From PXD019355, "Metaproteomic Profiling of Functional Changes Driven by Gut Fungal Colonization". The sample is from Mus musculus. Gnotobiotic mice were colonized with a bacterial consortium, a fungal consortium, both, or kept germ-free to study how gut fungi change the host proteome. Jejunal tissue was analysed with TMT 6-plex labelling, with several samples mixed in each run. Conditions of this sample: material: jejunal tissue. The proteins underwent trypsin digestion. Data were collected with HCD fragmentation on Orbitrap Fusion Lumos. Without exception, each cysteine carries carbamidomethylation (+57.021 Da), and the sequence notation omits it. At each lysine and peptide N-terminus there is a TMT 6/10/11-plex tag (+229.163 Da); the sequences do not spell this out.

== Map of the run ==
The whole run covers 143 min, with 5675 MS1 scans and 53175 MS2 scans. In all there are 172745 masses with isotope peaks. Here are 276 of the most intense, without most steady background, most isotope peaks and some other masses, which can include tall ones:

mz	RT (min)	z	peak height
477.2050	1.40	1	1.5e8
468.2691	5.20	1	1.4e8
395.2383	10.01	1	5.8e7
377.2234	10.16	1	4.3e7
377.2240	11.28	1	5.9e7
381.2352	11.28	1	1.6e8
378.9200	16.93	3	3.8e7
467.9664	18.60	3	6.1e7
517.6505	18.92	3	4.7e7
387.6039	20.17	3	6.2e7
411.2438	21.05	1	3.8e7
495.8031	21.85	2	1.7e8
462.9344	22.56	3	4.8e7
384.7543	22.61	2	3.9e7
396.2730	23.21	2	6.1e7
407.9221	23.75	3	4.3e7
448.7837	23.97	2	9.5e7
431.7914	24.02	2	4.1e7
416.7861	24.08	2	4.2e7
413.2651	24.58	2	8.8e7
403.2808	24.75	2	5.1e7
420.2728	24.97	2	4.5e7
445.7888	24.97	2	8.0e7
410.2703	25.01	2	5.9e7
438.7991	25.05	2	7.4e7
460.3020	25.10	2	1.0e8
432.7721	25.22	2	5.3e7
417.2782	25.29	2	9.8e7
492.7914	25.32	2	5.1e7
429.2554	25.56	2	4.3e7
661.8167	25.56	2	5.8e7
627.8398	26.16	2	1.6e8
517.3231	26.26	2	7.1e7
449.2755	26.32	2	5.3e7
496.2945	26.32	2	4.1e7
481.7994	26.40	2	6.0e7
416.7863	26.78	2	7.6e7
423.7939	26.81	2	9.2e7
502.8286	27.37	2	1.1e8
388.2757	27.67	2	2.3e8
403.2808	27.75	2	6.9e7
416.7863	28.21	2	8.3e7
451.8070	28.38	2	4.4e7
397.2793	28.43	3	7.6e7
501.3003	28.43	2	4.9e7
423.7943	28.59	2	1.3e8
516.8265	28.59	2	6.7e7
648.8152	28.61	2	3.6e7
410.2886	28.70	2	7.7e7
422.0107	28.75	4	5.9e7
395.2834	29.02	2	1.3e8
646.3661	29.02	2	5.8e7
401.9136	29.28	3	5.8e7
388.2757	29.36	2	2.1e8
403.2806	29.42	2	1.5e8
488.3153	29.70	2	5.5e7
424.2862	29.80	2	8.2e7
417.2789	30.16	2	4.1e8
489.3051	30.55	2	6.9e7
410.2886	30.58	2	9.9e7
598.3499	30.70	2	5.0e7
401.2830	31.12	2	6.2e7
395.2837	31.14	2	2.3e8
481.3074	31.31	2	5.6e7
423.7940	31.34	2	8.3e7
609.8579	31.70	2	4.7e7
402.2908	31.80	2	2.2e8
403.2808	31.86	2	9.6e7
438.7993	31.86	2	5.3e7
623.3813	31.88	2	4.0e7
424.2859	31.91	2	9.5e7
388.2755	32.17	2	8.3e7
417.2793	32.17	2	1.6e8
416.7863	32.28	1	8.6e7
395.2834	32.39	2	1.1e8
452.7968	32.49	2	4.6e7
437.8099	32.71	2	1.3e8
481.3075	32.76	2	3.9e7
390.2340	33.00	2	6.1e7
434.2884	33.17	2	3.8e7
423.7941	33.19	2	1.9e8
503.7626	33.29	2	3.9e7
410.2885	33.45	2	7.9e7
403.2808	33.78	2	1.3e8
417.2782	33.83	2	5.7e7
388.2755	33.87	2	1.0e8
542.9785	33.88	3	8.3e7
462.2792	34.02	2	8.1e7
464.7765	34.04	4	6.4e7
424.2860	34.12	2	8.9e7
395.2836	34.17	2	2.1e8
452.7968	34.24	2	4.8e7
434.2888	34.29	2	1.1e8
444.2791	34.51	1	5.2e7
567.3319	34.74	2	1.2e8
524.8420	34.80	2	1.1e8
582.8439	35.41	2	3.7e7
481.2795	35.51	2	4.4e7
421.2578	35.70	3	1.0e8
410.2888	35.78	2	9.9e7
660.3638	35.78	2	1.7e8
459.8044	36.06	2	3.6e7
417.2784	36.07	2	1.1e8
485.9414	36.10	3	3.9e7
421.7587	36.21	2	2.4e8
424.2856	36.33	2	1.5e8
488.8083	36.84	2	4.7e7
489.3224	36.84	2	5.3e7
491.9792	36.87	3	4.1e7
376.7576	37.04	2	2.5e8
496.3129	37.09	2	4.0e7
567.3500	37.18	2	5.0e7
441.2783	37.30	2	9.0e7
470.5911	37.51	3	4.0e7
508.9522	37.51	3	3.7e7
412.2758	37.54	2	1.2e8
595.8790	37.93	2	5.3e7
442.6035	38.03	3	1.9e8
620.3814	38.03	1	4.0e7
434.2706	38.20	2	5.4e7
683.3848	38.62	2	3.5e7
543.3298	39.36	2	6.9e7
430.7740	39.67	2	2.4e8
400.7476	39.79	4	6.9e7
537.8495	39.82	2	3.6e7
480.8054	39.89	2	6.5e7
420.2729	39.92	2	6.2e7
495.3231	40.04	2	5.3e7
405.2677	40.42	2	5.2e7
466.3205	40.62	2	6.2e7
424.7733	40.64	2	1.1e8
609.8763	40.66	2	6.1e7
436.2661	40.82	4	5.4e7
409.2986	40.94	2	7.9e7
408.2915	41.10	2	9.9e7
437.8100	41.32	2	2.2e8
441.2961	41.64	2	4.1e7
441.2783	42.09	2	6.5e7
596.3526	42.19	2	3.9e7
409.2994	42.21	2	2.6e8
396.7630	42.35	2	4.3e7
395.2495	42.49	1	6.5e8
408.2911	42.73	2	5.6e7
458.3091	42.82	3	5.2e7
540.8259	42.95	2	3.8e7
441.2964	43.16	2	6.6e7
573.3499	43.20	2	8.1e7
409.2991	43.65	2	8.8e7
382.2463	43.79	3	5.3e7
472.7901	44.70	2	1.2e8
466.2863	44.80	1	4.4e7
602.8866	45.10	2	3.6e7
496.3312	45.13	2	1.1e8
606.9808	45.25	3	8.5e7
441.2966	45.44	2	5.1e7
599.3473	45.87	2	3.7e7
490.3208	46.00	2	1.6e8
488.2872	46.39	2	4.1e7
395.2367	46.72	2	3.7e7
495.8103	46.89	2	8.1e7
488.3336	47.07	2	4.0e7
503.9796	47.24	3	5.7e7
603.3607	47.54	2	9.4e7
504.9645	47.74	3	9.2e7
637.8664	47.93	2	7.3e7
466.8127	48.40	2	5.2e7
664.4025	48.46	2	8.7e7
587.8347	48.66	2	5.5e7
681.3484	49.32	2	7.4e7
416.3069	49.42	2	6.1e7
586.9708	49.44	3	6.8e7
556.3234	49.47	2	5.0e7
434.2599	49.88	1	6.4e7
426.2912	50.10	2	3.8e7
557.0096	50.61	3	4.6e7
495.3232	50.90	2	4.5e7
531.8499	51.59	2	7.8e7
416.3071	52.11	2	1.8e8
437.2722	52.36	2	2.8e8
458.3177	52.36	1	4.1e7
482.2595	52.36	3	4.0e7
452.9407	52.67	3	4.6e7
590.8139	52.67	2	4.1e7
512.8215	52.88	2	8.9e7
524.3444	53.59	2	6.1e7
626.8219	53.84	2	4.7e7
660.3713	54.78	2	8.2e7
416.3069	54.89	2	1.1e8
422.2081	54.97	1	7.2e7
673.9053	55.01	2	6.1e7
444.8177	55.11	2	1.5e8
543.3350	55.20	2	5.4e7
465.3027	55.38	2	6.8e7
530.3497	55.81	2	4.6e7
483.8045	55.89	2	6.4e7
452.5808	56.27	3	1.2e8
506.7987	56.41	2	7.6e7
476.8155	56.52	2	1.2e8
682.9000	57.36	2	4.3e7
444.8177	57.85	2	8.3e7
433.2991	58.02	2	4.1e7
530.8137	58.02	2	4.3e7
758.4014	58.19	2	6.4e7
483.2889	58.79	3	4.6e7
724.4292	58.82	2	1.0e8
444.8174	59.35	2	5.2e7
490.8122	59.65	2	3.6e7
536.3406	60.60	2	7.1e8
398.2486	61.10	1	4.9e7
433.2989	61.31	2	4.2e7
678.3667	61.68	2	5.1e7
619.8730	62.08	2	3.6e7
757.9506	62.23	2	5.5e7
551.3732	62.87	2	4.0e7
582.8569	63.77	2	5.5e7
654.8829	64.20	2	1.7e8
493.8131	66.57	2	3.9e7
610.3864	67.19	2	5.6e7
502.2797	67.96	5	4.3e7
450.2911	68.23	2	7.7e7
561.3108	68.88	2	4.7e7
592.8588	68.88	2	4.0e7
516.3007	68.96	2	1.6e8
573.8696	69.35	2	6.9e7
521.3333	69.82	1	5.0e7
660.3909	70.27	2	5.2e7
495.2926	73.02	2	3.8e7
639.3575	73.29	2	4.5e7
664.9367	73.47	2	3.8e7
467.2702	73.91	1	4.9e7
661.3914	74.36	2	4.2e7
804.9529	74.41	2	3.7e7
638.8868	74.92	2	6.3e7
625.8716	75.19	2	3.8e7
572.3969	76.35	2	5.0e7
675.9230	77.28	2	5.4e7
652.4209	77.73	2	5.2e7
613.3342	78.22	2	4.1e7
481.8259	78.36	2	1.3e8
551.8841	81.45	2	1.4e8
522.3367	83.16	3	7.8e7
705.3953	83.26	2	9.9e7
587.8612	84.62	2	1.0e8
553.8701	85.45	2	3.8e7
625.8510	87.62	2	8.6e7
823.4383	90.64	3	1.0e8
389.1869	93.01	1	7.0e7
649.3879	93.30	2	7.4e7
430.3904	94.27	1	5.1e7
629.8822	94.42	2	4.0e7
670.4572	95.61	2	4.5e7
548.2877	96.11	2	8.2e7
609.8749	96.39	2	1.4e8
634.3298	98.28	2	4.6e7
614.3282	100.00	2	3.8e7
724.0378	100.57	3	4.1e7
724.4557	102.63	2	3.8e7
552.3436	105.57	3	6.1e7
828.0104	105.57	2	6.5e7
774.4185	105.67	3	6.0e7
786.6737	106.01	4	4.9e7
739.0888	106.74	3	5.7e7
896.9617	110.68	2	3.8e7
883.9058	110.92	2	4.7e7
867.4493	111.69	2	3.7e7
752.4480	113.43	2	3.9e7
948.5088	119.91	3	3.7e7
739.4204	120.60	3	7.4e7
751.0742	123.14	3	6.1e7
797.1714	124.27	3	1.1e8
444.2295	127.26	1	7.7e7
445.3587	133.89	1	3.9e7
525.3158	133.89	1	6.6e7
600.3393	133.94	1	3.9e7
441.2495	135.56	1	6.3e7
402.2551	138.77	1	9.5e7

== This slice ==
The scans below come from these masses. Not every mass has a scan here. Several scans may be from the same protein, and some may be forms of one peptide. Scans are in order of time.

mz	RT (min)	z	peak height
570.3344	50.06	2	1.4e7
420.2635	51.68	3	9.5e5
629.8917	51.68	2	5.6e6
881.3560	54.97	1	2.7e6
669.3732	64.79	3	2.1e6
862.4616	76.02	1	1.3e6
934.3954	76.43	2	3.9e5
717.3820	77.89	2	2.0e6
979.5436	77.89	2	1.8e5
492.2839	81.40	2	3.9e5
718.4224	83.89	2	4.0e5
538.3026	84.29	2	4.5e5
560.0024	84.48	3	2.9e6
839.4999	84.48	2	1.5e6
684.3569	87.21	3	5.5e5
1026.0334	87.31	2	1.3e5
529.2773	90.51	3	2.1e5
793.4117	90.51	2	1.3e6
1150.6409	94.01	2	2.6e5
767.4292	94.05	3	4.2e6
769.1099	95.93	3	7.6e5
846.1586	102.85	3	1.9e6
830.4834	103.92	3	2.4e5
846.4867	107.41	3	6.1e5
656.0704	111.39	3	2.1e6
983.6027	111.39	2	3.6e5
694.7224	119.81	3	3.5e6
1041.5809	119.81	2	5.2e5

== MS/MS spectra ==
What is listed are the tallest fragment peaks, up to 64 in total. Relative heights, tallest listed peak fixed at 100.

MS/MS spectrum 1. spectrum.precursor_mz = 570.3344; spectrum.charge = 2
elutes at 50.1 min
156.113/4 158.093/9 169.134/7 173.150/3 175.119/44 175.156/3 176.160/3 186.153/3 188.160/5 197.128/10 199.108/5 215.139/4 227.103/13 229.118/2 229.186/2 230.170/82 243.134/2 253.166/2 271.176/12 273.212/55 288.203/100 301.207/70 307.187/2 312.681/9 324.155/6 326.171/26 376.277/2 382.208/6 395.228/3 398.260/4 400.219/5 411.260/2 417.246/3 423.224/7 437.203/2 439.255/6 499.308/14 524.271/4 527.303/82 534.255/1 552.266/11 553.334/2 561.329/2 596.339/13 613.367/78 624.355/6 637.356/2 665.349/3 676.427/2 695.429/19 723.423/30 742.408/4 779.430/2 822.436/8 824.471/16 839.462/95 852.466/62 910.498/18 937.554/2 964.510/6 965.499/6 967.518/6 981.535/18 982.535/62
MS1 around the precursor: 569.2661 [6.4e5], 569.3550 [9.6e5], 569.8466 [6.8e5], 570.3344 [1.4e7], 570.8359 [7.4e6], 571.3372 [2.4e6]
Interpretation: APEPVEIR
Certainty: 99%
Not ruled out: none
Protein: Cadherin-17 (Cdh17, Q9R100)
Matched peaks:
* 158.093 = y1-NH3
* 169.134 = int. PV-CO
* 175.119 = y1
* 197.128 = int. PV
* 199.108 = int. PE-CO
* 215.139 = int. EI-CO
* 227.103 = int. PE
* 229.118 = int. VE
* 230.170 = intact tag
* 243.134 = int. EI
* 271.176 = y2-NH3
* 273.212 = a1
* 288.203 = y2
* 301.207 = b1
* 307.187 = y5²⁺
* 324.155 = int. PEP
* 326.171 = int. EPV
* 398.260 = b2
* 400.219 = y3-NH3
* 417.246 = y3
* 423.224 = int. PEPV
* 439.255 = int. PVEI
* 499.308 = a3
* 527.303 = b3
* 552.266 = int. PEPVE
* 561.329 = parent-H2O²⁺
* 596.339 = y5-NH3
* 613.367 = y5
* 624.355 = b4
* 665.349 = int. PEPVEI
* 695.429 = a5
* 723.423 = b5
* 742.408 = y6
* 822.436 = y7-NH3
* 824.471 = a6
* 839.462 = y7
* 852.466 = b6

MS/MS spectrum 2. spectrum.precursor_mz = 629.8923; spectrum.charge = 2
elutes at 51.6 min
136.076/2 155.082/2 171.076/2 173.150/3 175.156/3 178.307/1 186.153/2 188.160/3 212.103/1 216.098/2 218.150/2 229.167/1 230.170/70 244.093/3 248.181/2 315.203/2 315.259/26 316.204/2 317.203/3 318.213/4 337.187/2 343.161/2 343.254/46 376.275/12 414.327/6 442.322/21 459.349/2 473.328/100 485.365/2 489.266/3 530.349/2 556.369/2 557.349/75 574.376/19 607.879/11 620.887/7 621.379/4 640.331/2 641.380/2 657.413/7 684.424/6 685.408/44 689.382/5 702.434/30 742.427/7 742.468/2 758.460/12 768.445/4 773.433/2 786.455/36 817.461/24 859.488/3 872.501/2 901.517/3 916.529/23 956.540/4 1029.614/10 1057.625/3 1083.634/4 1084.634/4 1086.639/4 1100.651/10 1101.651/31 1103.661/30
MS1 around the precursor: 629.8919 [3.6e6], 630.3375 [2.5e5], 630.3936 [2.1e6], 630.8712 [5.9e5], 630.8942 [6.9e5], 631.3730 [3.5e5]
Interpretation: LVDQTPK
Certainty: 99%
Not ruled out: none
Protein: Cadherin-17 (Cdh17, Q9R100)
Matched peaks:
* 216.098 = int. DQ-CO
* 230.170 = intact tag
* 244.093 = int. DQ
* 315.259 = a1
* 343.161 = int. VDQ
* 343.254 = b1
* 376.275 = y1
* 414.327 = a2
* 442.322 = b2
* 473.328 = y2
* 556.369 = y3-H2O
* 557.349 = b3
* 574.376 = y3
* 620.887 = parent-H2O²⁺
* 621.379 = parent-NH3²⁺
* 657.413 = a4
* 684.424 = y4-H2O
* 685.408 = b4
* 702.434 = y4
* 758.460 = a5
* 768.445 = b5-H2O
* 786.455 = b5
* 817.461 = y5
* 916.529 = y6

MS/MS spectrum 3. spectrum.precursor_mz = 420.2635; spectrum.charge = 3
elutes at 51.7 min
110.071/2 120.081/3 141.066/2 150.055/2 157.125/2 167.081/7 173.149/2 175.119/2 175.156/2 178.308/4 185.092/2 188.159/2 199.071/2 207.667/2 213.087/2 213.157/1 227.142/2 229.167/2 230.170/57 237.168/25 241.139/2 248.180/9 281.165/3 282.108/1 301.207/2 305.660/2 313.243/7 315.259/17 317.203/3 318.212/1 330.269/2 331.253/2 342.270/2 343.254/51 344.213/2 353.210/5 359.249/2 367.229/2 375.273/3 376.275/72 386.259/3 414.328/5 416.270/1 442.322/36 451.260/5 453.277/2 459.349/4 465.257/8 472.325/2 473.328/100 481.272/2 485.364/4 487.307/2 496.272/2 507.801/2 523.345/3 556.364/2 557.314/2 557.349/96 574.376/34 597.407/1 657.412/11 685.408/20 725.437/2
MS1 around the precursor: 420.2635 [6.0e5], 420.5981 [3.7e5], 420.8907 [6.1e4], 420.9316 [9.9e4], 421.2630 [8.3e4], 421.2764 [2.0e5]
The same neutral mass as scan 2, at another charge and at about the same time. Shared peaks include scan 2's b1, b2, b3, b4, y1, y2 and y3.
Interpretation: LVDQTPK
Certainty: 95%
Not ruled out: none
Protein: Cadherin-17 (Cdh17, Q9R100)
Matched peaks:
* 230.170 = intact tag
* 237.168 = y2²⁺
* 315.259 = a1
* 343.254 = b1
* 359.249 = y1-NH3
* 376.275 = y1
* 414.328 = a2
* 442.322 = b2
* 473.328 = y2
* 556.364 = y3-H2O
* 557.349 = b3
* 574.376 = y3
* 657.412 = a4
* 685.408 = b4

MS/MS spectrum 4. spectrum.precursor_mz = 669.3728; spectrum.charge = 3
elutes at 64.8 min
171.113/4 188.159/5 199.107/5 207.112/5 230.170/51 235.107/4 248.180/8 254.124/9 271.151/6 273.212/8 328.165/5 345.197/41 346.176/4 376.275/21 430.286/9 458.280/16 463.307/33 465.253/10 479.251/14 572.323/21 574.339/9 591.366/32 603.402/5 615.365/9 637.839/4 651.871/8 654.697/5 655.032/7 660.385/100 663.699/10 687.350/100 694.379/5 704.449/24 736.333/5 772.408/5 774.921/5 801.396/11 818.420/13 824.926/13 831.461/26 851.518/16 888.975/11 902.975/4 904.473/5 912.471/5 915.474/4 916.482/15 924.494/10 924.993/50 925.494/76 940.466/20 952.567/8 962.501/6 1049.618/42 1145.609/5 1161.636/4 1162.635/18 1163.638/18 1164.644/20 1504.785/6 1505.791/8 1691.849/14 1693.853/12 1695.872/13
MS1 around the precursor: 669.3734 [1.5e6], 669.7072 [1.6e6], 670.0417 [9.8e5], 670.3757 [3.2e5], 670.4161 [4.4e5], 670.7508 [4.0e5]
Interpretation: DINDNRPTFLQSK
Certainty: 99%
Not ruled out: none
Protein: Cadherin-17 (Cdh17, Q9R100)
Matched peaks:
* 171.113 = int. PT-CO
* 199.107 = int. PT
* 230.170 = intact tag
* 271.151 = int. NR
* 328.165 = int. PTF-H2O
* 345.197 = b1
* 346.176 = int. PTF
* 376.275 = y1
* 430.286 = a2
* 458.280 = b2
* 463.307 = y2
* 479.251 = b6²⁺
* 572.323 = b3
* 574.339 = y3-NH3
* 591.366 = y3
* 651.871 = y9-NH3²⁺
* 660.385 = y9²⁺
* 663.699 = parent-NH3³⁺
* 687.350 = b4
* 704.449 = y4
* 772.408 = b11²⁺
* 774.921 = y11²⁺
* 801.396 = b5
* 831.461 = y12²⁺
* 851.518 = y5
* 940.466 = b6-NH3
* 952.567 = y6
* 1049.618 = y7

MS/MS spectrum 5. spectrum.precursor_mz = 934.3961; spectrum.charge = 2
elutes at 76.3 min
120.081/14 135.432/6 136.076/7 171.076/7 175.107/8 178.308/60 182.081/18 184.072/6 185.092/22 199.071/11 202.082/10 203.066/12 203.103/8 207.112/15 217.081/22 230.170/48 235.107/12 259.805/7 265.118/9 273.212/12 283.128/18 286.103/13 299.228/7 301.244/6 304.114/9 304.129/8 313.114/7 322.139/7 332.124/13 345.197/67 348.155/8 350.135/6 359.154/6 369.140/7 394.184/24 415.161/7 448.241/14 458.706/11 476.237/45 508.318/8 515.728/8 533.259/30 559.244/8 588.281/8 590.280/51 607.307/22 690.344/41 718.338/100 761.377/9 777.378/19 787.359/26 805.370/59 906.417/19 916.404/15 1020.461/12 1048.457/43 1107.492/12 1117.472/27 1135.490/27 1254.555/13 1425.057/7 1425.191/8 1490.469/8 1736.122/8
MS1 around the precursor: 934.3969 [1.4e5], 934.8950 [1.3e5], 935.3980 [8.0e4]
Interpretation: DMGGQSENSFSDTTY
Certainty: 99%
Not ruled out: none
Protein: Cadherin-17 (Cdh17, Q9R100)
Matched peaks:
* 120.081 = imm. F
* 136.076 = imm. Y
* 175.107 = int. TT-CO
* 182.081 = y1
* 184.072 = int. NS-H2O
* 185.092 = int. TT-H2O
* 199.071 = int. SE-H2O
* 202.082 = int. NS
* 203.066 = int. SD
* 203.103 = int. TT
* 207.112 = int. SF-CO
* 217.081 = int. SE
* 230.170 = intact tag
* 235.107 = int. SF
* 265.118 = y2-H2O
* 283.128 = y2
* 286.103 = int. SDT-H2O
* 304.114 = int. SDT
* 304.129 = int. SFS-H2O
* 322.139 = int. SFS
* 332.124 = int. FSD-H2O
* 345.197 = b1
* 350.135 = int. FSD
* 448.241 = a2
* 476.237 = b2
* 533.259 = b3
* 590.280 = b4
* 690.344 = a5
* 718.338 = b5
* 777.378 = a6
* 787.359 = b6-H2O
* 805.370 = b6
* 916.404 = b7-H2O
* 1020.461 = a8
* 1048.457 = b8
* 1107.492 = a9
* 1117.472 = b9-H2O
* 1135.490 = b9

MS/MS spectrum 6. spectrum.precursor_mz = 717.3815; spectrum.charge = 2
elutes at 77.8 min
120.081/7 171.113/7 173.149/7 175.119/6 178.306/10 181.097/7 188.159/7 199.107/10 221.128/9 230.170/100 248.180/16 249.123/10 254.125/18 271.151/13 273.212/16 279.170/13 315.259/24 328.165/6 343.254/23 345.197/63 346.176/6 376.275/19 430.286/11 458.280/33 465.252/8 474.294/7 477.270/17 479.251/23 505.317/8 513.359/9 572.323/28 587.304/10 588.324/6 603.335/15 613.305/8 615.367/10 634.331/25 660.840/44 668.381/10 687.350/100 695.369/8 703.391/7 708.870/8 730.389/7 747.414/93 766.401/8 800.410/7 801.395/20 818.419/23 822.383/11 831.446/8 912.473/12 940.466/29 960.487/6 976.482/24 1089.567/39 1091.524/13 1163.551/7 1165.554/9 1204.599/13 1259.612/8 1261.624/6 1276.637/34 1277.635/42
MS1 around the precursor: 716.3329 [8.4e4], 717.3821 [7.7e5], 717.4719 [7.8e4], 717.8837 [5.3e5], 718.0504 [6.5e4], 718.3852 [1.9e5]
Against scan 4, this peptide measures about 572.35 Da lighter. The peaks in common include that scan's b1, b2, b3, b4, b5 and b6²⁺. Moved by the same mass: scan 4's y5 to 279.170 (y2 here), y7 to 477.270 (y4 here).
Interpretation: DINDNRPTFL
Certainty: 99%
Not ruled out: none
Protein: Cadherin-17 (Cdh17, Q9R100)
Matched peaks:
* 120.081 = imm. F
* 171.113 = int. PT-CO
* 181.097 = int. PT-H2O
* 199.107 = int. PT
* 221.128 = int. TF-CO
* 230.170 = intact tag
* 249.123 = int. TF
* 271.151 = int. NR
* 279.170 = y2
* 328.165 = int. PTF-H2O
* 345.197 = b1
* 346.176 = int. PTF
* 430.286 = a2
* 458.280 = b2
* 477.270 = y4
* 479.251 = b6²⁺
* 572.323 = b3
* 615.367 = y5-H2O
* 687.350 = b4
* 708.870 = parent-NH3²⁺
* 730.389 = y6-NH3
* 747.414 = y6
* 801.395 = b5
* 940.466 = b6-NH3
* 976.482 = y8
* 1089.567 = y9

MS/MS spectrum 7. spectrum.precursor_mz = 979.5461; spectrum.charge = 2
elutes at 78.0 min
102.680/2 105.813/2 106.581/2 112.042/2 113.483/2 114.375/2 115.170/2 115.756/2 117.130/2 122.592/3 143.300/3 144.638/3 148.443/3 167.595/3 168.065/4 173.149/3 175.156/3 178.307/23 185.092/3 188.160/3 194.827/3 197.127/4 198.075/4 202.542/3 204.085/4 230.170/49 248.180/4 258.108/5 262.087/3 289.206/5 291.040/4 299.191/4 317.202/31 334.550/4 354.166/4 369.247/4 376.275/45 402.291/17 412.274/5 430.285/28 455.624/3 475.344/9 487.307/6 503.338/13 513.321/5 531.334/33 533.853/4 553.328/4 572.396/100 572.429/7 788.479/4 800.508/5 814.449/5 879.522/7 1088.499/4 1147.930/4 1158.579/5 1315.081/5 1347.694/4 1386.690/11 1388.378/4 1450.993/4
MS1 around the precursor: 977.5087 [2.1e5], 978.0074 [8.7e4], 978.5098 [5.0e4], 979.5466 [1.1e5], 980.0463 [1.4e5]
Interpretation: SLTPEGSQELDPVK
Certainty: 99%
Not ruled out: none
Protein: Cadherin-17 (Cdh17, Q9R100)
Matched peaks:
* 197.127 = int. PV
* 230.170 = intact tag
* 258.108 = int. QE
* 289.206 = a1
* 317.202 = b1
* 376.275 = y1
* 402.291 = a2
* 412.274 = b2-H2O
* 430.285 = b2
* 475.344 = y2
* 503.338 = a3
* 513.321 = b3-H2O
* 531.334 = b3
* 572.396 = y3
* 800.508 = y5
* 814.449 = b6
* 1158.579 = b9
* 1386.690 = b11

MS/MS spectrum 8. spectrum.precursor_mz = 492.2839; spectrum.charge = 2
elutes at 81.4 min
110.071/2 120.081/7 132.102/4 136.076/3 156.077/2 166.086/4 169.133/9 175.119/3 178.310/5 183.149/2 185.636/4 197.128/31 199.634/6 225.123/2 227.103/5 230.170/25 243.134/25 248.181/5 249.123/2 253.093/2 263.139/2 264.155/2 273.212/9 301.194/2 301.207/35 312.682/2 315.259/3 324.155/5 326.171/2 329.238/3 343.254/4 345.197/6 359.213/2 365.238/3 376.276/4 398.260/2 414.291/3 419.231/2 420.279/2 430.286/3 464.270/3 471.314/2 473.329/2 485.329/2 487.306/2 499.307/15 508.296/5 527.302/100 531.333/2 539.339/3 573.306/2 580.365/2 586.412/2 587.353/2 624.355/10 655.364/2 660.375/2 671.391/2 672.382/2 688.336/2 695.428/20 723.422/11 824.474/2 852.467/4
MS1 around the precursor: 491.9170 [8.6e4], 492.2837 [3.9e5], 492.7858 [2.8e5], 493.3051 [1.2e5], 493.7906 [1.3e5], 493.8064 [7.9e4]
Relative to scan 1, the neutral mass is about 156.10 Da lighter. Recurring here: that scan's b1, b2, b3, b4, b5 and b6. Moved by the same mass: scan 1's y2 to 132.102 (y1 here).
Interpretation: APEPVEI
Certainty: 98%
Not ruled out: none
Protein: Cadherin-17 (Cdh17, Q9R100)
Matched peaks:
* 132.102 = y1
* 169.133 = int. PV-CO
* 197.128 = int. PV
* 227.103 = int. PE
* 230.170 = intact tag
* 243.134 = y2-H2O
* 273.212 = a1
* 301.207 = b1
* 324.155 = int. PEP
* 326.171 = int. EPV
* 398.260 = b2
* 499.307 = a3
* 527.302 = b3
* 624.355 = b4
* 695.428 = a5
* 723.422 = b5
* 824.474 = a6
* 852.467 = b6

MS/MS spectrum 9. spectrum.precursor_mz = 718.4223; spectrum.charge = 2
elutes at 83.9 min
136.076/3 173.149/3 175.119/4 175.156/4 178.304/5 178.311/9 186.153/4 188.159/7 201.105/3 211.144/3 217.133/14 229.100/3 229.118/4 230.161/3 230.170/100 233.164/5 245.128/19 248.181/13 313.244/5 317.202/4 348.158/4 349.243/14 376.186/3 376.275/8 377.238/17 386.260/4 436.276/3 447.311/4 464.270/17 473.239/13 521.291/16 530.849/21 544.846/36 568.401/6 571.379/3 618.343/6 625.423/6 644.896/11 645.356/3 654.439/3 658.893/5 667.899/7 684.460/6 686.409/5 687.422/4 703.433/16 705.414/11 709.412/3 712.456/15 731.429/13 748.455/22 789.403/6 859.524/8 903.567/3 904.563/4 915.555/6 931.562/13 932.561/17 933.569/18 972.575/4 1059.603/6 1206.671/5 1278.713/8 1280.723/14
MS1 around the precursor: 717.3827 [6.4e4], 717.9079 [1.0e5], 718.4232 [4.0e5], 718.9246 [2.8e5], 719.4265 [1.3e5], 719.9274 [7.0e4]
Interpretation: FSGPLKPMT
Certainty: 99%
Not ruled out: none
Protein: Cadherin-17 (Cdh17, Q9R100)
Matched peaks:
* 230.170 = intact tag
* 348.158 = y3
* 349.243 = a1
* 377.238 = b1
* 436.276 = a2
* 464.270 = b2
* 521.291 = b3
* 544.846 = b6²⁺
* 568.401 = int. PLK
* 618.343 = b4
* 625.423 = int. GPLK
* 658.893 = b8²⁺
* 703.433 = a5
* 705.414 = y4
* 709.412 = parent-H2O²⁺
* 731.429 = b5
* 915.555 = y6
* 972.575 = y7
* 1059.603 = y8

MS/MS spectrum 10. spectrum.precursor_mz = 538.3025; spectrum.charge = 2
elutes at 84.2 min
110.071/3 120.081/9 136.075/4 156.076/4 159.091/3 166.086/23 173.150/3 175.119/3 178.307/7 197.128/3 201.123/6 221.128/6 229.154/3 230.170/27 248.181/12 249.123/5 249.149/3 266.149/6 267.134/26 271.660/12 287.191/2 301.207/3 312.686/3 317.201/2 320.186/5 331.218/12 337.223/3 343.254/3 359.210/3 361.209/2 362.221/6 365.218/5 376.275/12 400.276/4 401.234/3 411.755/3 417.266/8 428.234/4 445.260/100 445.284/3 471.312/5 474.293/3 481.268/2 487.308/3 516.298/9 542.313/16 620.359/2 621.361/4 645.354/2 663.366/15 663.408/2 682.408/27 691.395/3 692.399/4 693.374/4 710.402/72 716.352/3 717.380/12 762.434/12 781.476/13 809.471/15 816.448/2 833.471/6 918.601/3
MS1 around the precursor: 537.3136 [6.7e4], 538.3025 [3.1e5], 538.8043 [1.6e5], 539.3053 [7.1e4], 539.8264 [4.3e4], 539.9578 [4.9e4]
Interpretation: TNPPAVTF
Certainty: 99%
Not ruled out: none
Protein: Cadherin-17 (Cdh17, Q9R100)
Matched peaks:
* 120.081 = imm. F
* 166.086 = y1
* 201.123 = int. VT
* 230.170 = intact tag
* 249.123 = y2-H2O
* 266.149 = int. PPA
* 267.134 = y2
* 331.218 = b1
* 365.218 = int. PPAV
* 417.266 = a2
* 428.234 = b2-NH3
* 445.260 = b2
* 542.313 = b3
* 621.361 = b4-H2O
* 682.408 = a5
* 692.399 = b5-H2O
* 693.374 = b5-NH3
* 710.402 = b5
* 781.476 = a6
* 809.471 = b6

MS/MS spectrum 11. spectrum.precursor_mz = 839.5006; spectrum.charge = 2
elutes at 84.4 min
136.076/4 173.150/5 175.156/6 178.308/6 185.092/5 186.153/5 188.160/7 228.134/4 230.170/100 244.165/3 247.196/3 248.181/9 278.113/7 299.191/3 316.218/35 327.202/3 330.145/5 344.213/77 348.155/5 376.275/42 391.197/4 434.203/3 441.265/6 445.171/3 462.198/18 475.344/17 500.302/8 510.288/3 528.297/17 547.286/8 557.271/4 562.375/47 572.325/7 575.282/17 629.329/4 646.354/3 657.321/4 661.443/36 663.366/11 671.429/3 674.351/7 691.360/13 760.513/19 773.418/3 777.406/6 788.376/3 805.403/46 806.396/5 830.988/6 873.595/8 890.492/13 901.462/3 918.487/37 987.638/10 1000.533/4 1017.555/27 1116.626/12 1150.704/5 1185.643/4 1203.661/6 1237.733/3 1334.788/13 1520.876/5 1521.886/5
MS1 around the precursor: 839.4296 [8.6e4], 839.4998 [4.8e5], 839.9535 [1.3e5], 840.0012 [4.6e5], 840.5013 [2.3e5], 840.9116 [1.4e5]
Interpretation: NPSYNLVVSVK
Certainty: 99%
Not ruled out: none
Protein: Cadherin-17 (Cdh17, Q9R100)
Matched peaks:
* 136.076 = imm. Y
* 185.092 = int. PS
* 228.134 = int. NL
* 230.170 = intact tag
* 278.113 = int. YN
* 316.218 = a1
* 327.202 = int. NLV
* 330.145 = int. PSY-H2O
* 344.213 = b1
* 348.155 = int. PSY
* 376.275 = y1
* 391.197 = int. YNL
* 441.265 = b2
* 462.198 = int. PSYN
* 475.344 = y2
* 500.302 = a3
* 510.288 = b3-H2O
* 528.297 = b3
* 562.375 = y3
* 575.282 = int. PSYNL
* 661.443 = y4
* 663.366 = a4
* 674.351 = int. PSYNLV
* 691.360 = b4
* 760.513 = y5
* 777.406 = a5
* 788.376 = b5-NH3
* 805.403 = b5
* 830.988 = parent-NH3²⁺
* 873.595 = y6
* 890.492 = a6
* 901.462 = b6-NH3
* 918.487 = b6
* 987.638 = y7
* 1000.533 = b7-NH3
* 1017.555 = b7
* 1116.626 = b8
* 1150.704 = y8
* 1185.643 = b9-H2O
* 1203.661 = b9
* 1237.733 = y9
* 1334.788 = y10

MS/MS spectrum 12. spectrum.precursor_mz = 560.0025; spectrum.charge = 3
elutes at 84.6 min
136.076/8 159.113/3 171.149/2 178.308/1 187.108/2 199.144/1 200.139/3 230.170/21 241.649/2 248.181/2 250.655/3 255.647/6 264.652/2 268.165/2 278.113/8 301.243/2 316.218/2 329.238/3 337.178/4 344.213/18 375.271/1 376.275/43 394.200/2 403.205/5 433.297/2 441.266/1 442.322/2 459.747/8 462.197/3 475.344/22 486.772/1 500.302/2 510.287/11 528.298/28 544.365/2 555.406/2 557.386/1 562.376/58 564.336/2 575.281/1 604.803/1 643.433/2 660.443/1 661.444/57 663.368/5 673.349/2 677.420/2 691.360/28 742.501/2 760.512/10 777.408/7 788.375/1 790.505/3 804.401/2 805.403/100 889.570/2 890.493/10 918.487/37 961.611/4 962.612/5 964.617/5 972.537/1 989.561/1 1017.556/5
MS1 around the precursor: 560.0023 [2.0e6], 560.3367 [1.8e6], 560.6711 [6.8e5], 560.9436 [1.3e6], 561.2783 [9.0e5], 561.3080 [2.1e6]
Same neutral mass as scan 11, in a different charge state and at about the same time. Shared peaks include scan 11's b5, b6, b7, y1, y2, y3, y4 and y5.
Interpretation: NPSYNLVVSVK
Certainty: 99%
Not ruled out: none
Protein: Cadherin-17 (Cdh17, Q9R100)
Matched peaks:
* 136.076 = imm. Y
* 159.113 = int. VS-CO
* 171.149 = int. VV-CO
* 187.108 = int. VS
* 199.144 = int. VV
* 230.170 = intact tag
* 278.113 = int. YN
* 316.218 = a1
* 344.213 = b1
* 376.275 = y1
* 441.266 = b2
* 462.197 = int. PSYN
* 475.344 = y2
* 500.302 = a3
* 510.287 = b3-H2O
* 528.298 = b3
* 544.365 = y3-H2O
* 562.376 = y3
* 575.281 = int. PSYNL
* 643.433 = y4-H2O
* 661.444 = y4
* 663.368 = a4
* 673.349 = b4-H2O
* 691.360 = b4
* 742.501 = y5-H2O
* 760.512 = y5
* 777.408 = a5
* 788.375 = b5-NH3
* 805.403 = b5
* 890.493 = a6
* 918.487 = b6
* 989.561 = a7
* 1017.556 = b7

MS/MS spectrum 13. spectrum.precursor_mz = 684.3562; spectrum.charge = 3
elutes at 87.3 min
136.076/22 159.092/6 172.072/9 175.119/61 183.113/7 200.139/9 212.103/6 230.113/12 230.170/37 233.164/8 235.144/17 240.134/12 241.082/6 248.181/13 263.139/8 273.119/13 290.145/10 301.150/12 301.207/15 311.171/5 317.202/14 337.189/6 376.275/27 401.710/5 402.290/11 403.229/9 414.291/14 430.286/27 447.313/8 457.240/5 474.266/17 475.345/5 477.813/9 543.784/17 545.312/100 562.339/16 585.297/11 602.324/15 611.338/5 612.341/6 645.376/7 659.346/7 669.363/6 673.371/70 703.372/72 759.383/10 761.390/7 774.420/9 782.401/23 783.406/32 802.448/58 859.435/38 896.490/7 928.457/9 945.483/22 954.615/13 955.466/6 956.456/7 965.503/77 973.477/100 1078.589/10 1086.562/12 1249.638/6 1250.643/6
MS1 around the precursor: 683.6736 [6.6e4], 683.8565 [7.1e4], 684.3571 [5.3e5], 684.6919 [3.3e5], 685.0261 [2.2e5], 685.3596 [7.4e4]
Interpretation: SIDQEGNIYVTQALDR
Certainty: 99%
Not ruled out: none
Protein: Cadherin-17 (Cdh17, Q9R100)
Matched peaks:
* 136.076 = imm. Y
* 172.072 = int. GN
* 175.119 = y1
* 212.103 = int. TQ-H2O
* 230.113 = int. TQ
* 230.170 = intact tag
* 235.144 = int. YV-CO
* 263.139 = int. YV
* 273.119 = y2-NH3
* 290.145 = y2
* 301.150 = int. TQA
* 317.202 = b1
* 402.290 = a2
* 403.229 = y3
* 430.286 = b2
* 457.240 = y4-NH3
* 474.266 = y4
* 545.312 = b3
* 585.297 = y5-NH3
* 602.324 = y5
* 645.376 = a4
* 673.371 = b4
* 703.372 = y6
* 802.448 = y7
* 859.435 = b6
* 945.483 = a7
* 955.466 = b7-H2O
* 956.456 = b7-NH3
* 965.503 = y8
* 973.477 = b7
* 1078.589 = y9
* 1086.562 = b8

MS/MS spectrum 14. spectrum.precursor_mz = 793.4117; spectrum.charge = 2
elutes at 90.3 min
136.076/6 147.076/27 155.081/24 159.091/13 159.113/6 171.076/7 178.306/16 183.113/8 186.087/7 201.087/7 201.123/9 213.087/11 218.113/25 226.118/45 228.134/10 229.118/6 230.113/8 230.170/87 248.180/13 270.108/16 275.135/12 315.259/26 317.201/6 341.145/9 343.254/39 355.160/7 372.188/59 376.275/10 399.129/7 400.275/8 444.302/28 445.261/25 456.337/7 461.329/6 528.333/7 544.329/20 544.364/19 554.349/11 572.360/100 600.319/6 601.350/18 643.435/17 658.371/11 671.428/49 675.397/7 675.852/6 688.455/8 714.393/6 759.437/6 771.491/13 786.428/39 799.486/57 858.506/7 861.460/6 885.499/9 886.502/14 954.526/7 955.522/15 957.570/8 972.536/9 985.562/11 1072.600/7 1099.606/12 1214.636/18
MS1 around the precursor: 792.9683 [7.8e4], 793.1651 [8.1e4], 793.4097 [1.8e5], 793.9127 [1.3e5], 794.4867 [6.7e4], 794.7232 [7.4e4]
Interpretation: ITQVQWNDPGAQ
Certainty: 99%
Not ruled out: none
Protein: Cadherin-17 (Cdh17, Q9R100)
Matched peaks:
* 147.076 = y1
* 155.081 = int. PG
* 159.091 = imm. W
* 201.087 = y2-NH3
* 213.087 = int. DP
* 218.113 = y2
* 226.118 = int. PGA
* 228.134 = int. QV
* 230.113 = int. TQ
* 230.170 = intact tag
* 270.108 = int. DPG
* 275.135 = y3
* 315.259 = a1
* 341.145 = int. DPGA
* 343.254 = b1
* 355.160 = y4-NH3
* 372.188 = y4
* 444.302 = b2
* 544.364 = a3
* 554.349 = b3-H2O
* 572.360 = b3
* 643.435 = a4
* 671.428 = b4
* 771.491 = a5
* 799.486 = b5
* 957.570 = a6
* 985.562 = b6
* 1099.606 = b7
* 1214.636 = b8

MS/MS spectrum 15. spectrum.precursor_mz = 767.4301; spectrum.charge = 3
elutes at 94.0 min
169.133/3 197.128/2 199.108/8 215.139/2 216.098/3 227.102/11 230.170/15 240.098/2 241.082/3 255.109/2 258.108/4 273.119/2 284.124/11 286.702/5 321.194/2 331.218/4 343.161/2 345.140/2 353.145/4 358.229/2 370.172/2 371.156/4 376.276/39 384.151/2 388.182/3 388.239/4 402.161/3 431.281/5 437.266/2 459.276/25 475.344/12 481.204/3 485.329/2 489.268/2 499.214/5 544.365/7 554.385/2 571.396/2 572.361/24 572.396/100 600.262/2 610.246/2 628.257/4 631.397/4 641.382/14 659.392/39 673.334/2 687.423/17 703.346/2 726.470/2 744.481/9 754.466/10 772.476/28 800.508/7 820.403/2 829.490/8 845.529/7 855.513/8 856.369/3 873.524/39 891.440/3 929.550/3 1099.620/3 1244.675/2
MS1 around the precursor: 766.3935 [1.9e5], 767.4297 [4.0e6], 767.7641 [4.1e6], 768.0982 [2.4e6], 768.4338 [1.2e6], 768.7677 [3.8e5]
Relative to scan 7, this peptide measures about 342.19 Da heavier. Shared peaks include that scan's y1, y2, y3 and y5. Shifted by that mass: that scan's b1 to 659.392 (b5 here), b2 to 772.476 (b6 here), b3 to 873.524 (b7 here).
Interpretation: TGAISLTPEGSQELDPVK
Certainty: 99%
Not ruled out: none
Protein: Cadherin-17 (Cdh17, Q9R100)
Matched peaks:
* 169.133 = int. PV-CO
* 197.128 = int. PV
* 199.108 = int. TP
* 215.139 = int. LT
* 216.098 = int. SQ
* 227.102 = int. PE
* 230.170 = intact tag
* 240.098 = int. QE-H2O
* 255.109 = int. GSQ-H2O
* 258.108 = int. QE
* 273.119 = int. GSQ
* 284.124 = int. PEG
* 286.702 = y3²⁺
* 331.218 = b1
* 345.140 = int. SQE
* 371.156 = int. PEGS
* 376.276 = y1
* 388.239 = b2
* 402.161 = int. EGSQ
* 431.281 = a3
* 459.276 = b3
* 475.344 = y2
* 499.214 = int. PEGSQ
* 544.365 = a4
* 554.385 = y3-H2O
* 572.361 = b4
* 572.396 = y3
* 628.257 = int. PEGSQE
* 631.397 = a5
* 641.382 = b5-H2O
* 659.392 = b5
* 687.423 = y4
* 744.481 = a6
* 754.466 = b6-H2O
* 772.476 = b6
* 800.508 = y5
* 845.529 = a7
* 855.513 = b7-H2O
* 873.524 = b7
* 929.550 = y6
* 1099.620 = b9

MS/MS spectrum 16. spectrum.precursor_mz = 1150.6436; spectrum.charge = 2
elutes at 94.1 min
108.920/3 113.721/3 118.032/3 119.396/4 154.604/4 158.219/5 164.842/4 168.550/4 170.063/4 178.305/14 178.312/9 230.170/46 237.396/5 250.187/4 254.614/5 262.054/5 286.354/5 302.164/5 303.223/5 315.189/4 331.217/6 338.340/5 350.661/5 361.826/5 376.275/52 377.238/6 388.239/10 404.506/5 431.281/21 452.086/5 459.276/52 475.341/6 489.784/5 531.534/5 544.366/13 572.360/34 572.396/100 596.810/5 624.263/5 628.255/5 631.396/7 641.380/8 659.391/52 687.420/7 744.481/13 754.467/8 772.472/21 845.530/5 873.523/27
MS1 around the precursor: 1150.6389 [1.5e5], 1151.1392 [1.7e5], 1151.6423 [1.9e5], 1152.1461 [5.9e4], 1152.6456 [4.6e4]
Same neutral mass as scan 15, in a different charge state and at about the same time. The peaks in common include that scan's b4, b5, b6, b7, y1, y2, y3 and y4.
Interpretation: TGAISLTPEGSQELDPVK
Certainty: 99%
Not ruled out: none
Protein: Cadherin-17 (Cdh17, Q9R100)
Matched peaks:
* 230.170 = intact tag
* 303.223 = a1
* 331.217 = b1
* 376.275 = y1
* 388.239 = b2
* 431.281 = a3
* 459.276 = b3
* 475.341 = y2
* 544.366 = a4
* 572.360 = b4
* 572.396 = y3
* 628.255 = int. PEGSQE
* 631.396 = a5
* 641.380 = b5-H2O
* 659.391 = b5
* 687.420 = y4
* 744.481 = a6
* 754.467 = b6-H2O
* 772.472 = b6
* 845.530 = a7
* 873.523 = b7

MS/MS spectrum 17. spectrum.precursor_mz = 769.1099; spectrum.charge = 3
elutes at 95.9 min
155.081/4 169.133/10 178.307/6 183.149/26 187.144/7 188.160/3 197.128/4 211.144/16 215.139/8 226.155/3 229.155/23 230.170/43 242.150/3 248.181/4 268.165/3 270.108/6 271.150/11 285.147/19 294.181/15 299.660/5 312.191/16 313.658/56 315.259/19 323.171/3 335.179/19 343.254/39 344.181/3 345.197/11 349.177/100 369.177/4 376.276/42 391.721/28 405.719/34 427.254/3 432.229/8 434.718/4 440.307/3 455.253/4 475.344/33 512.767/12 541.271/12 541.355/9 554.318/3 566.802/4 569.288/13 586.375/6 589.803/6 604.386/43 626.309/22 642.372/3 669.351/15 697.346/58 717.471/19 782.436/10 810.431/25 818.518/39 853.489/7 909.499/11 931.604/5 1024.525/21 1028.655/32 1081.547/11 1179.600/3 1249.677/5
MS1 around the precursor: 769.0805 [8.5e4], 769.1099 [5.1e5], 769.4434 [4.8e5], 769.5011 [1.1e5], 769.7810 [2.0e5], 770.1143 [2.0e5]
Interpretation: DSHGAIVDGPVPITIEVK
Certainty: 99%
Not ruled out: none
Protein: Cadherin-17 (Cdh17, Q9R100)
Matched peaks:
* 155.081 = int. GP
* 169.133 = int. PV-CO
* 183.149 = int. PI-CO
* 187.144 = int. IT-CO
* 197.128 = int. PV
* 211.144 = int. PI
* 215.139 = int. IT
* 230.170 = intact tag
* 242.150 = int. GAI
* 270.108 = int. DGP
* 285.147 = b3²⁺
* 294.181 = y3-NH3²⁺
* 312.191 = int. PIT
* 313.658 = b4²⁺
* 344.181 = int. TIE
* 345.197 = b1
* 349.177 = b5²⁺
* 369.177 = int. VDGP
* 376.276 = y1
* 405.719 = b6²⁺
* 432.229 = b2
* 455.253 = b7²⁺
* 475.344 = y2
* 512.767 = b8²⁺
* 541.271 = b9²⁺
* 554.318 = int. PITIE
* 569.288 = b3
* 586.375 = y3-H2O
* 589.803 = b10²⁺
* 604.386 = y3
* 626.309 = b4
* 669.351 = a5
* 697.346 = b5
* 717.471 = y4
* 782.436 = a6
* 810.431 = b6
* 818.518 = y5
* 909.499 = b7
* 931.604 = y6
* 1024.525 = b8
* 1028.655 = y7
* 1081.547 = b9

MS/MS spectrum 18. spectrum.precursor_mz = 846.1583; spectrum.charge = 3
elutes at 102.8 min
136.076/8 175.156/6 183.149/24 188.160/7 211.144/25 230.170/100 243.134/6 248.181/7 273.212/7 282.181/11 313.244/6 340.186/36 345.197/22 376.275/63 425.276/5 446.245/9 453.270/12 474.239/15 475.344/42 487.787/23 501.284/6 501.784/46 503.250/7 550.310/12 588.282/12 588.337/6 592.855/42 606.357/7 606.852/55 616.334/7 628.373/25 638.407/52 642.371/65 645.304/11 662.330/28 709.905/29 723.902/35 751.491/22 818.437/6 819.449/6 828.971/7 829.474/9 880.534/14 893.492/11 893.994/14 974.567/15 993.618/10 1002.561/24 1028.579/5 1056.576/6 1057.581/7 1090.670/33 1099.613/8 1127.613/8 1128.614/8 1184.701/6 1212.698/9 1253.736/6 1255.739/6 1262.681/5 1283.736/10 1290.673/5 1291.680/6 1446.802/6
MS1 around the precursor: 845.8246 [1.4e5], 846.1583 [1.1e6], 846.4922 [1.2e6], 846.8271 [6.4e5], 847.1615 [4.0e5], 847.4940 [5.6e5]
Interpretation: DENGKPLAYPLEIYVK
Certainty: 99%
Not ruled out: none
Protein: Cadherin-17 (Cdh17, Q9R100)
Matched peaks:
* 136.076 = imm. Y
* 183.149 = int. PL-CO
* 211.144 = int. PL
* 230.170 = intact tag
* 243.134 = int. LE
* 282.181 = int. PLA
* 340.186 = int. PLE
* 345.197 = b1
* 376.275 = y1
* 446.245 = a2
* 453.270 = int. PLEI
* 474.239 = b2
* 475.344 = y2
* 501.784 = b5²⁺
* 503.250 = int. YPLE
* 550.310 = b6²⁺
* 588.282 = b3
* 606.852 = b7²⁺
* 616.334 = int. PLEIY
* 638.407 = y3
* 642.371 = b8²⁺
* 645.304 = b4
* 723.902 = b9²⁺
* 751.491 = y4
* 828.971 = b11²⁺
* 829.474 = b11²⁺+i
* 880.534 = y5
* 893.492 = b12²⁺
* 893.994 = b12²⁺+i
* 974.567 = a5
* 993.618 = y6
* 1002.561 = b5
* 1090.670 = y7
* 1099.613 = b6
* 1184.701 = a7
* 1212.698 = b7
* 1253.736 = y8
* 1255.739 = a8
* 1283.736 = b8
* 1446.802 = b9

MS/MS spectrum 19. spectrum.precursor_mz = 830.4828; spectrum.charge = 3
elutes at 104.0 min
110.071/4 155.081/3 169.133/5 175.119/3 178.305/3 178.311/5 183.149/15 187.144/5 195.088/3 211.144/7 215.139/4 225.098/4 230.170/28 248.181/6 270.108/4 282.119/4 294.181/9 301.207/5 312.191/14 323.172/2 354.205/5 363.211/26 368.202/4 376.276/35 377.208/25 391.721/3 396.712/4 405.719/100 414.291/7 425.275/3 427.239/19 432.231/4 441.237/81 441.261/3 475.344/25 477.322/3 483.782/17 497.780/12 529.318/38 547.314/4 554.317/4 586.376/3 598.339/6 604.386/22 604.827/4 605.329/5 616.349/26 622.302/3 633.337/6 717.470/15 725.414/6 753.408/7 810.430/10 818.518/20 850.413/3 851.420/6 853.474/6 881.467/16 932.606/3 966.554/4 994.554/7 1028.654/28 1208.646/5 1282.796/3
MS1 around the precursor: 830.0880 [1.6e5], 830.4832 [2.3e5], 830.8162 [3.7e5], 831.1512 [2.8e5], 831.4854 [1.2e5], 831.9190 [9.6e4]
Compared with scan 17, this peptide measures about 184.12 Da heavier. Recurring here: that scan's y1, y2, y3, y4, y5 and y7. Shifted by that mass, divided by the ion's charge: scan 17's b1 to 529.318 (b3 here), b2 to 616.349 (b4 here), b3 to 753.408 (b5 here), b3²⁺ to 377.208 (b5²⁺ here), b4 to 810.430 (b6 here).
Interpretation: ALDSHGAIVDGPVPITIEVK
Certainty: 99%
Not ruled out: none
Protein: Cadherin-17 (Cdh17, Q9R100)
Matched peaks:
* 110.071 = imm. H
* 155.081 = int. GP
* 183.149 = int. PI-CO
* 187.144 = int. IT-CO
* 195.088 = int. HG
* 211.144 = int. PI
* 215.139 = int. IT
* 225.098 = int. SH
* 230.170 = intact tag
* 270.108 = int. DGP
* 282.119 = int. SHG
* 294.181 = y3-NH3²⁺
* 301.207 = b1
* 312.191 = int. PIT
* 368.202 = b5-H2O²⁺
* 376.276 = y1
* 377.208 = b5²⁺
* 396.712 = b6-H2O²⁺
* 405.719 = b6²⁺
* 414.291 = b2
* 425.275 = int. PITI
* 432.231 = b7-H2O²⁺
* 441.237 = b7²⁺
* 475.344 = y2
* 497.780 = b8²⁺
* 529.318 = b3
* 547.314 = b9²⁺
* 554.317 = int. PITIE
* 586.376 = y3-H2O
* 598.339 = b4-H2O
* 604.386 = y3
* 604.827 = b10²⁺
* 605.329 = b10²⁺+i
* 616.349 = b4
* 633.337 = b11²⁺
* 717.470 = y4
* 725.414 = a5
* 753.408 = b5
* 810.430 = b6
* 818.518 = y5
* 853.474 = a7
* 881.467 = b7
* 966.554 = a8
* 994.554 = b8
* 1028.654 = y7
* 1208.646 = b10

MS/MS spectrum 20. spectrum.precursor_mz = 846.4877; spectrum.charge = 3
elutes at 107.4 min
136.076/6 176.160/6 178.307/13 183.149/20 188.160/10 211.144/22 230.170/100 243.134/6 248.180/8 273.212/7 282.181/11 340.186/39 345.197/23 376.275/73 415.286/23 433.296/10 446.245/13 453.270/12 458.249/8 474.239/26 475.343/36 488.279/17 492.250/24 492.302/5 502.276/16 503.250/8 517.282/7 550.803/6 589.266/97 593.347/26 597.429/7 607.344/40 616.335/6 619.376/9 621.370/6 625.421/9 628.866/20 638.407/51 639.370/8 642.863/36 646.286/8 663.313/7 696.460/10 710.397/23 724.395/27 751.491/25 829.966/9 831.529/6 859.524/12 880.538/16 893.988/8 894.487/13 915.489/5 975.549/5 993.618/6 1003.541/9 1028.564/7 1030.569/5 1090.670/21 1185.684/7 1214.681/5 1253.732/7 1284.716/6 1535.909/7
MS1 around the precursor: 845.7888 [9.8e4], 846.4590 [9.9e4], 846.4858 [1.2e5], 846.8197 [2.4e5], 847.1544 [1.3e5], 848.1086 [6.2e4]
Against scan 18, the neutral mass is about 0.99 Da heavier. Recurring here: scan 18's y1, y2, y3, y4, y5, y6, y7 and y8. Moved by the same mass, divided by the ion's charge: scan 18's b3 to 589.266, b4 to 646.286, b5 to 1003.541, b5²⁺ to 502.276, b6²⁺ to 550.803.
Interpretation: DEN(+0.98)GKPLAYPLEIYVK
Certainty: 99%
Not ruled out: none
Protein: Cadherin-17 (Cdh17, Q9R100)
Matched peaks:
* 136.076 = imm. Y
* 183.149 = int. PL-CO
* 211.144 = int. PL
* 230.170 = intact tag
* 243.134 = int. LE
* 282.181 = int. PLA
* 340.186 = int. PLE
* 345.197 = b1
* 376.275 = y1
* 415.286 = int. GK
* 446.245 = a2
* 453.270 = int. PLEI
* 474.239 = b2
* 475.343 = y2
* 502.276 = b5²⁺
* 503.250 = int. YPLE
* 550.803 = b6²⁺
* 589.266 = b3
* 607.344 = b7²⁺
* 616.335 = int. PLEIY
* 625.421 = int. GKPL
* 638.407 = y3
* 642.863 = b8²⁺
* 646.286 = b4
* 724.395 = b9²⁺
* 751.491 = y4
* 880.538 = y5
* 893.988 = b12²⁺
* 894.487 = b12²⁺+i
* 975.549 = a5
* 993.618 = y6
* 1003.541 = b5
* 1090.670 = y7
* 1253.732 = y8
* 1284.716 = b8

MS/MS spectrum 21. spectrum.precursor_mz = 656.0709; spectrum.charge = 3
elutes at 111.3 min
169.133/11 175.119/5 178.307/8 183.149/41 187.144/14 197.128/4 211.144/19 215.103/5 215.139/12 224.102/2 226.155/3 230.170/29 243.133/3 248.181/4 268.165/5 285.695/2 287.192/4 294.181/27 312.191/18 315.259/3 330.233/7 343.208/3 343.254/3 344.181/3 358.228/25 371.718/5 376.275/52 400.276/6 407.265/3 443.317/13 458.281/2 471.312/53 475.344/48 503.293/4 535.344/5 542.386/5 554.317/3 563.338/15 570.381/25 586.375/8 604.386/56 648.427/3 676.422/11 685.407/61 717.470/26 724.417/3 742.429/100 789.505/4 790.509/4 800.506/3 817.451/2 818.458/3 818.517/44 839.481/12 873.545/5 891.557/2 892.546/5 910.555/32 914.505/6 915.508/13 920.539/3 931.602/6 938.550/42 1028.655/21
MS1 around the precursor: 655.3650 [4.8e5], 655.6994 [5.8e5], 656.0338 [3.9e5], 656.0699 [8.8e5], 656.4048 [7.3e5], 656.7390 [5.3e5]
Compared with scan 17, the neutral mass is about 339.12 Da lighter. Recurring here: that scan's y1, y2, y3, y4, y5, y6 and y7. Moved by the same mass: that scan's b4 to 287.192 (b1 here), b5 to 358.228 (b2 here), b6 to 471.312 (b3 here), b7 to 570.381 (b4 here), b8 to 685.407 (b5 here).
Interpretation: GAIVDGPVPITIEVK
Certainty: 99%
Not ruled out: none
Protein: Cadherin-17 (Cdh17, Q9R100)
Matched peaks:
* 169.133 = int. PV-CO
* 183.149 = int. PI-CO
* 187.144 = int. IT-CO
* 197.128 = int. PV
* 211.144 = int. PI
* 215.103 = int. VD
* 215.139 = int. IT
* 230.170 = intact tag
* 243.133 = int. IE
* 287.192 = b1
* 294.181 = y3-NH3²⁺
* 312.191 = int. PIT
* 330.233 = a2
* 344.181 = int. TIE
* 358.228 = b2
* 376.275 = y1
* 407.265 = int. PVPI
* 443.317 = a3
* 471.312 = b3
* 475.344 = y2
* 542.386 = a4
* 554.317 = int. PITIE
* 570.381 = b4
* 586.375 = y3-H2O
* 604.386 = y3
* 685.407 = b5
* 717.470 = y4
* 724.417 = b6-H2O
* 742.429 = b6
* 800.506 = y5-H2O
* 818.517 = y5
* 839.481 = b7
* 910.555 = a8
* 920.539 = b8-H2O
* 931.602 = y6
* 938.550 = b8
* 1028.655 = y7

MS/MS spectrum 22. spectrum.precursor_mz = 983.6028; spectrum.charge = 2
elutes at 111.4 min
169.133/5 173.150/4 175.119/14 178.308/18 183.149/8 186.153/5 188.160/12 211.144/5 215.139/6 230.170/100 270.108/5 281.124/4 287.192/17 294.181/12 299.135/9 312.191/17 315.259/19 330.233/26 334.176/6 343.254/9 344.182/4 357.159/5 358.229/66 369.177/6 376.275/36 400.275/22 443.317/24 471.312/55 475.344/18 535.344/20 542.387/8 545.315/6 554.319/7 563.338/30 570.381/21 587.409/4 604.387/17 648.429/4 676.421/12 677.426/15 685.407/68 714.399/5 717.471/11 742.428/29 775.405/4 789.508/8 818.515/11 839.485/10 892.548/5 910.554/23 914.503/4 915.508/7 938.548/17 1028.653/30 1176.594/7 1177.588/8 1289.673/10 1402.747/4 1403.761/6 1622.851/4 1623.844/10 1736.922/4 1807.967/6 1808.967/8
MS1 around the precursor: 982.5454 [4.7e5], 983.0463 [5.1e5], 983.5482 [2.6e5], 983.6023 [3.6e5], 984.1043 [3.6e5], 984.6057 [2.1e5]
Same neutral mass as scan 21, at another charge and at about the same time. Recurring here: that scan's b7, b8, y1, y2, y3, y4, y5 and y7.
Interpretation: GAIVDGPVPITIEVK
Certainty: 99%
Not ruled out: none
Protein: Cadherin-17 (Cdh17, Q9R100)
Matched peaks:
* 183.149 = int. PI-CO
* 211.144 = int. PI
* 215.139 = int. IT
* 230.170 = intact tag
* 270.108 = int. DGP
* 287.192 = b1
* 294.181 = int. PVP
* 312.191 = int. PIT
* 330.233 = a2
* 344.182 = int. TIE
* 358.229 = b2
* 369.177 = int. VDGP
* 376.275 = y1
* 443.317 = a3
* 471.312 = b3
* 475.344 = y2
* 542.387 = a4
* 554.319 = int. PITIE
* 570.381 = b4
* 604.387 = y3
* 685.407 = b5
* 717.471 = y4
* 742.428 = b6
* 818.515 = y5
* 839.485 = b7
* 910.554 = a8
* 938.548 = b8
* 1028.653 = y7

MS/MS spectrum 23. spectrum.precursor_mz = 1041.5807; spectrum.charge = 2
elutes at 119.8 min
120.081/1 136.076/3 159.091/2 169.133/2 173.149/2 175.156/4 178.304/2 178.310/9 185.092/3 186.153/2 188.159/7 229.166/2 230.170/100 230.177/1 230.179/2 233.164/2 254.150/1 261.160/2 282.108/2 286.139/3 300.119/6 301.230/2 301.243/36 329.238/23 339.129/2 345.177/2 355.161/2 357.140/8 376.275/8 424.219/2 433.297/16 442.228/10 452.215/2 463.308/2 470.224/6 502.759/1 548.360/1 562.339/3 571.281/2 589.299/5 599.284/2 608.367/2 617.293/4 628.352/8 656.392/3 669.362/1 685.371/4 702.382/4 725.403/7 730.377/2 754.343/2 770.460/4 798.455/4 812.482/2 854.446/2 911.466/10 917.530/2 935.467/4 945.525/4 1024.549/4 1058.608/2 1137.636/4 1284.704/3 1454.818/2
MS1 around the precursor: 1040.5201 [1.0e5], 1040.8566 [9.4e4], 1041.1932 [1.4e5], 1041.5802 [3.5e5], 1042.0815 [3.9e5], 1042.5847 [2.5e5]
Interpretation: VPSDGLFLIGEYEGK
Certainty: 99%
Not ruled out: none
Protein: Cadherin-17 (Cdh17, Q9R100)
Matched peaks:
* 120.081 = imm. F
* 136.076 = imm. Y
* 230.170 = intact tag
* 282.108 = int. PSD-H2O
* 286.139 = int. DGL
* 300.119 = int. PSD
* 301.243 = a1
* 329.238 = b1
* 357.140 = int. PSDG
* 376.275 = y1
* 433.297 = y2
* 470.224 = int. PSDGL
* 562.339 = y3
* 617.293 = int. PSDGLF
* 628.352 = b4
* 685.371 = b5
* 725.403 = y4
* 770.460 = a6
* 798.455 = b6
* 854.446 = y5
* 911.466 = y6
* 917.530 = a7
* 945.525 = b7
* 1024.549 = y7
* 1058.608 = b8
* 1137.636 = y8
* 1284.704 = y9
* 1454.818 = y11

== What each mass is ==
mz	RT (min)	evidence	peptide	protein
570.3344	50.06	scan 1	APEPVEIR	Cdh17
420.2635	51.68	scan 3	LVDQTPK	Cdh17
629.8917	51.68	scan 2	LVDQTPK	Cdh17
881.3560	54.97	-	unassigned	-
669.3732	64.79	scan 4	DINDNRPTFLQSK	Cdh17
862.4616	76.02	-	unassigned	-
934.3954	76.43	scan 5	DMGGQSENSFSDTTY	Cdh17
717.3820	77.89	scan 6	DINDNRPTFL	Cdh17
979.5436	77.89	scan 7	SLTPEGSQELDPVK	Cdh17
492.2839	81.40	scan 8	APEPVEI	Cdh17
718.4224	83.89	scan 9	FSGPLKPMT	Cdh17
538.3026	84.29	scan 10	TNPPAVTF	Cdh17
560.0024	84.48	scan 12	NPSYNLVVSVK	Cdh17
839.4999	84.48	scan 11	NPSYNLVVSVK	Cdh17
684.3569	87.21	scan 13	SIDQEGNIYVTQALDR	Cdh17
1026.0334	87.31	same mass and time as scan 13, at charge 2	SIDQEGNIYVTQALDR	Cdh17
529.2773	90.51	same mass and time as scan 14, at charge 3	ITQVQWNDPGAQ	Cdh17
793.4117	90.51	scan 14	ITQVQWNDPGAQ	Cdh17
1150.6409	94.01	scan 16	TGAISLTPEGSQELDPVK	Cdh17
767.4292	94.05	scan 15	TGAISLTPEGSQELDPVK	Cdh17
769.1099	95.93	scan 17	DSHGAIVDGPVPITIEVK	Cdh17
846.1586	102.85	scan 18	DENGKPLAYPLEIYVK	Cdh17
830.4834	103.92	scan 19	ALDSHGAIVDGPVPITIEVK	Cdh17
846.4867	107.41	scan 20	DEN(+0.98)GKPLAYPLEIYVK	Cdh17
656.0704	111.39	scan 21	GAIVDGPVPITIEVK	Cdh17
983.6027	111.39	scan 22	GAIVDGPVPITIEVK	Cdh17
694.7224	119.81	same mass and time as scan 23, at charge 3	VPSDGLFLIGEYEGK	Cdh17
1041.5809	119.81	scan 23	VPSDGLFLIGEYEGK	Cdh17

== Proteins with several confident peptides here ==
- Scans 1, 2, 3, 4, 5, 6, 7, 8, 9, 10, 11, 12, 13, 14, 15, 16, 17, 18, 19, 20, 21, 22 and 23: 18 peptides of Cadherin-17 (Cdh17, Q9R100). These scans cover residues 26-34, 52-59, 97-129, 185-228, 240-247, 258-269, 284-299, 313-328 and 380-401 of its 827 residues.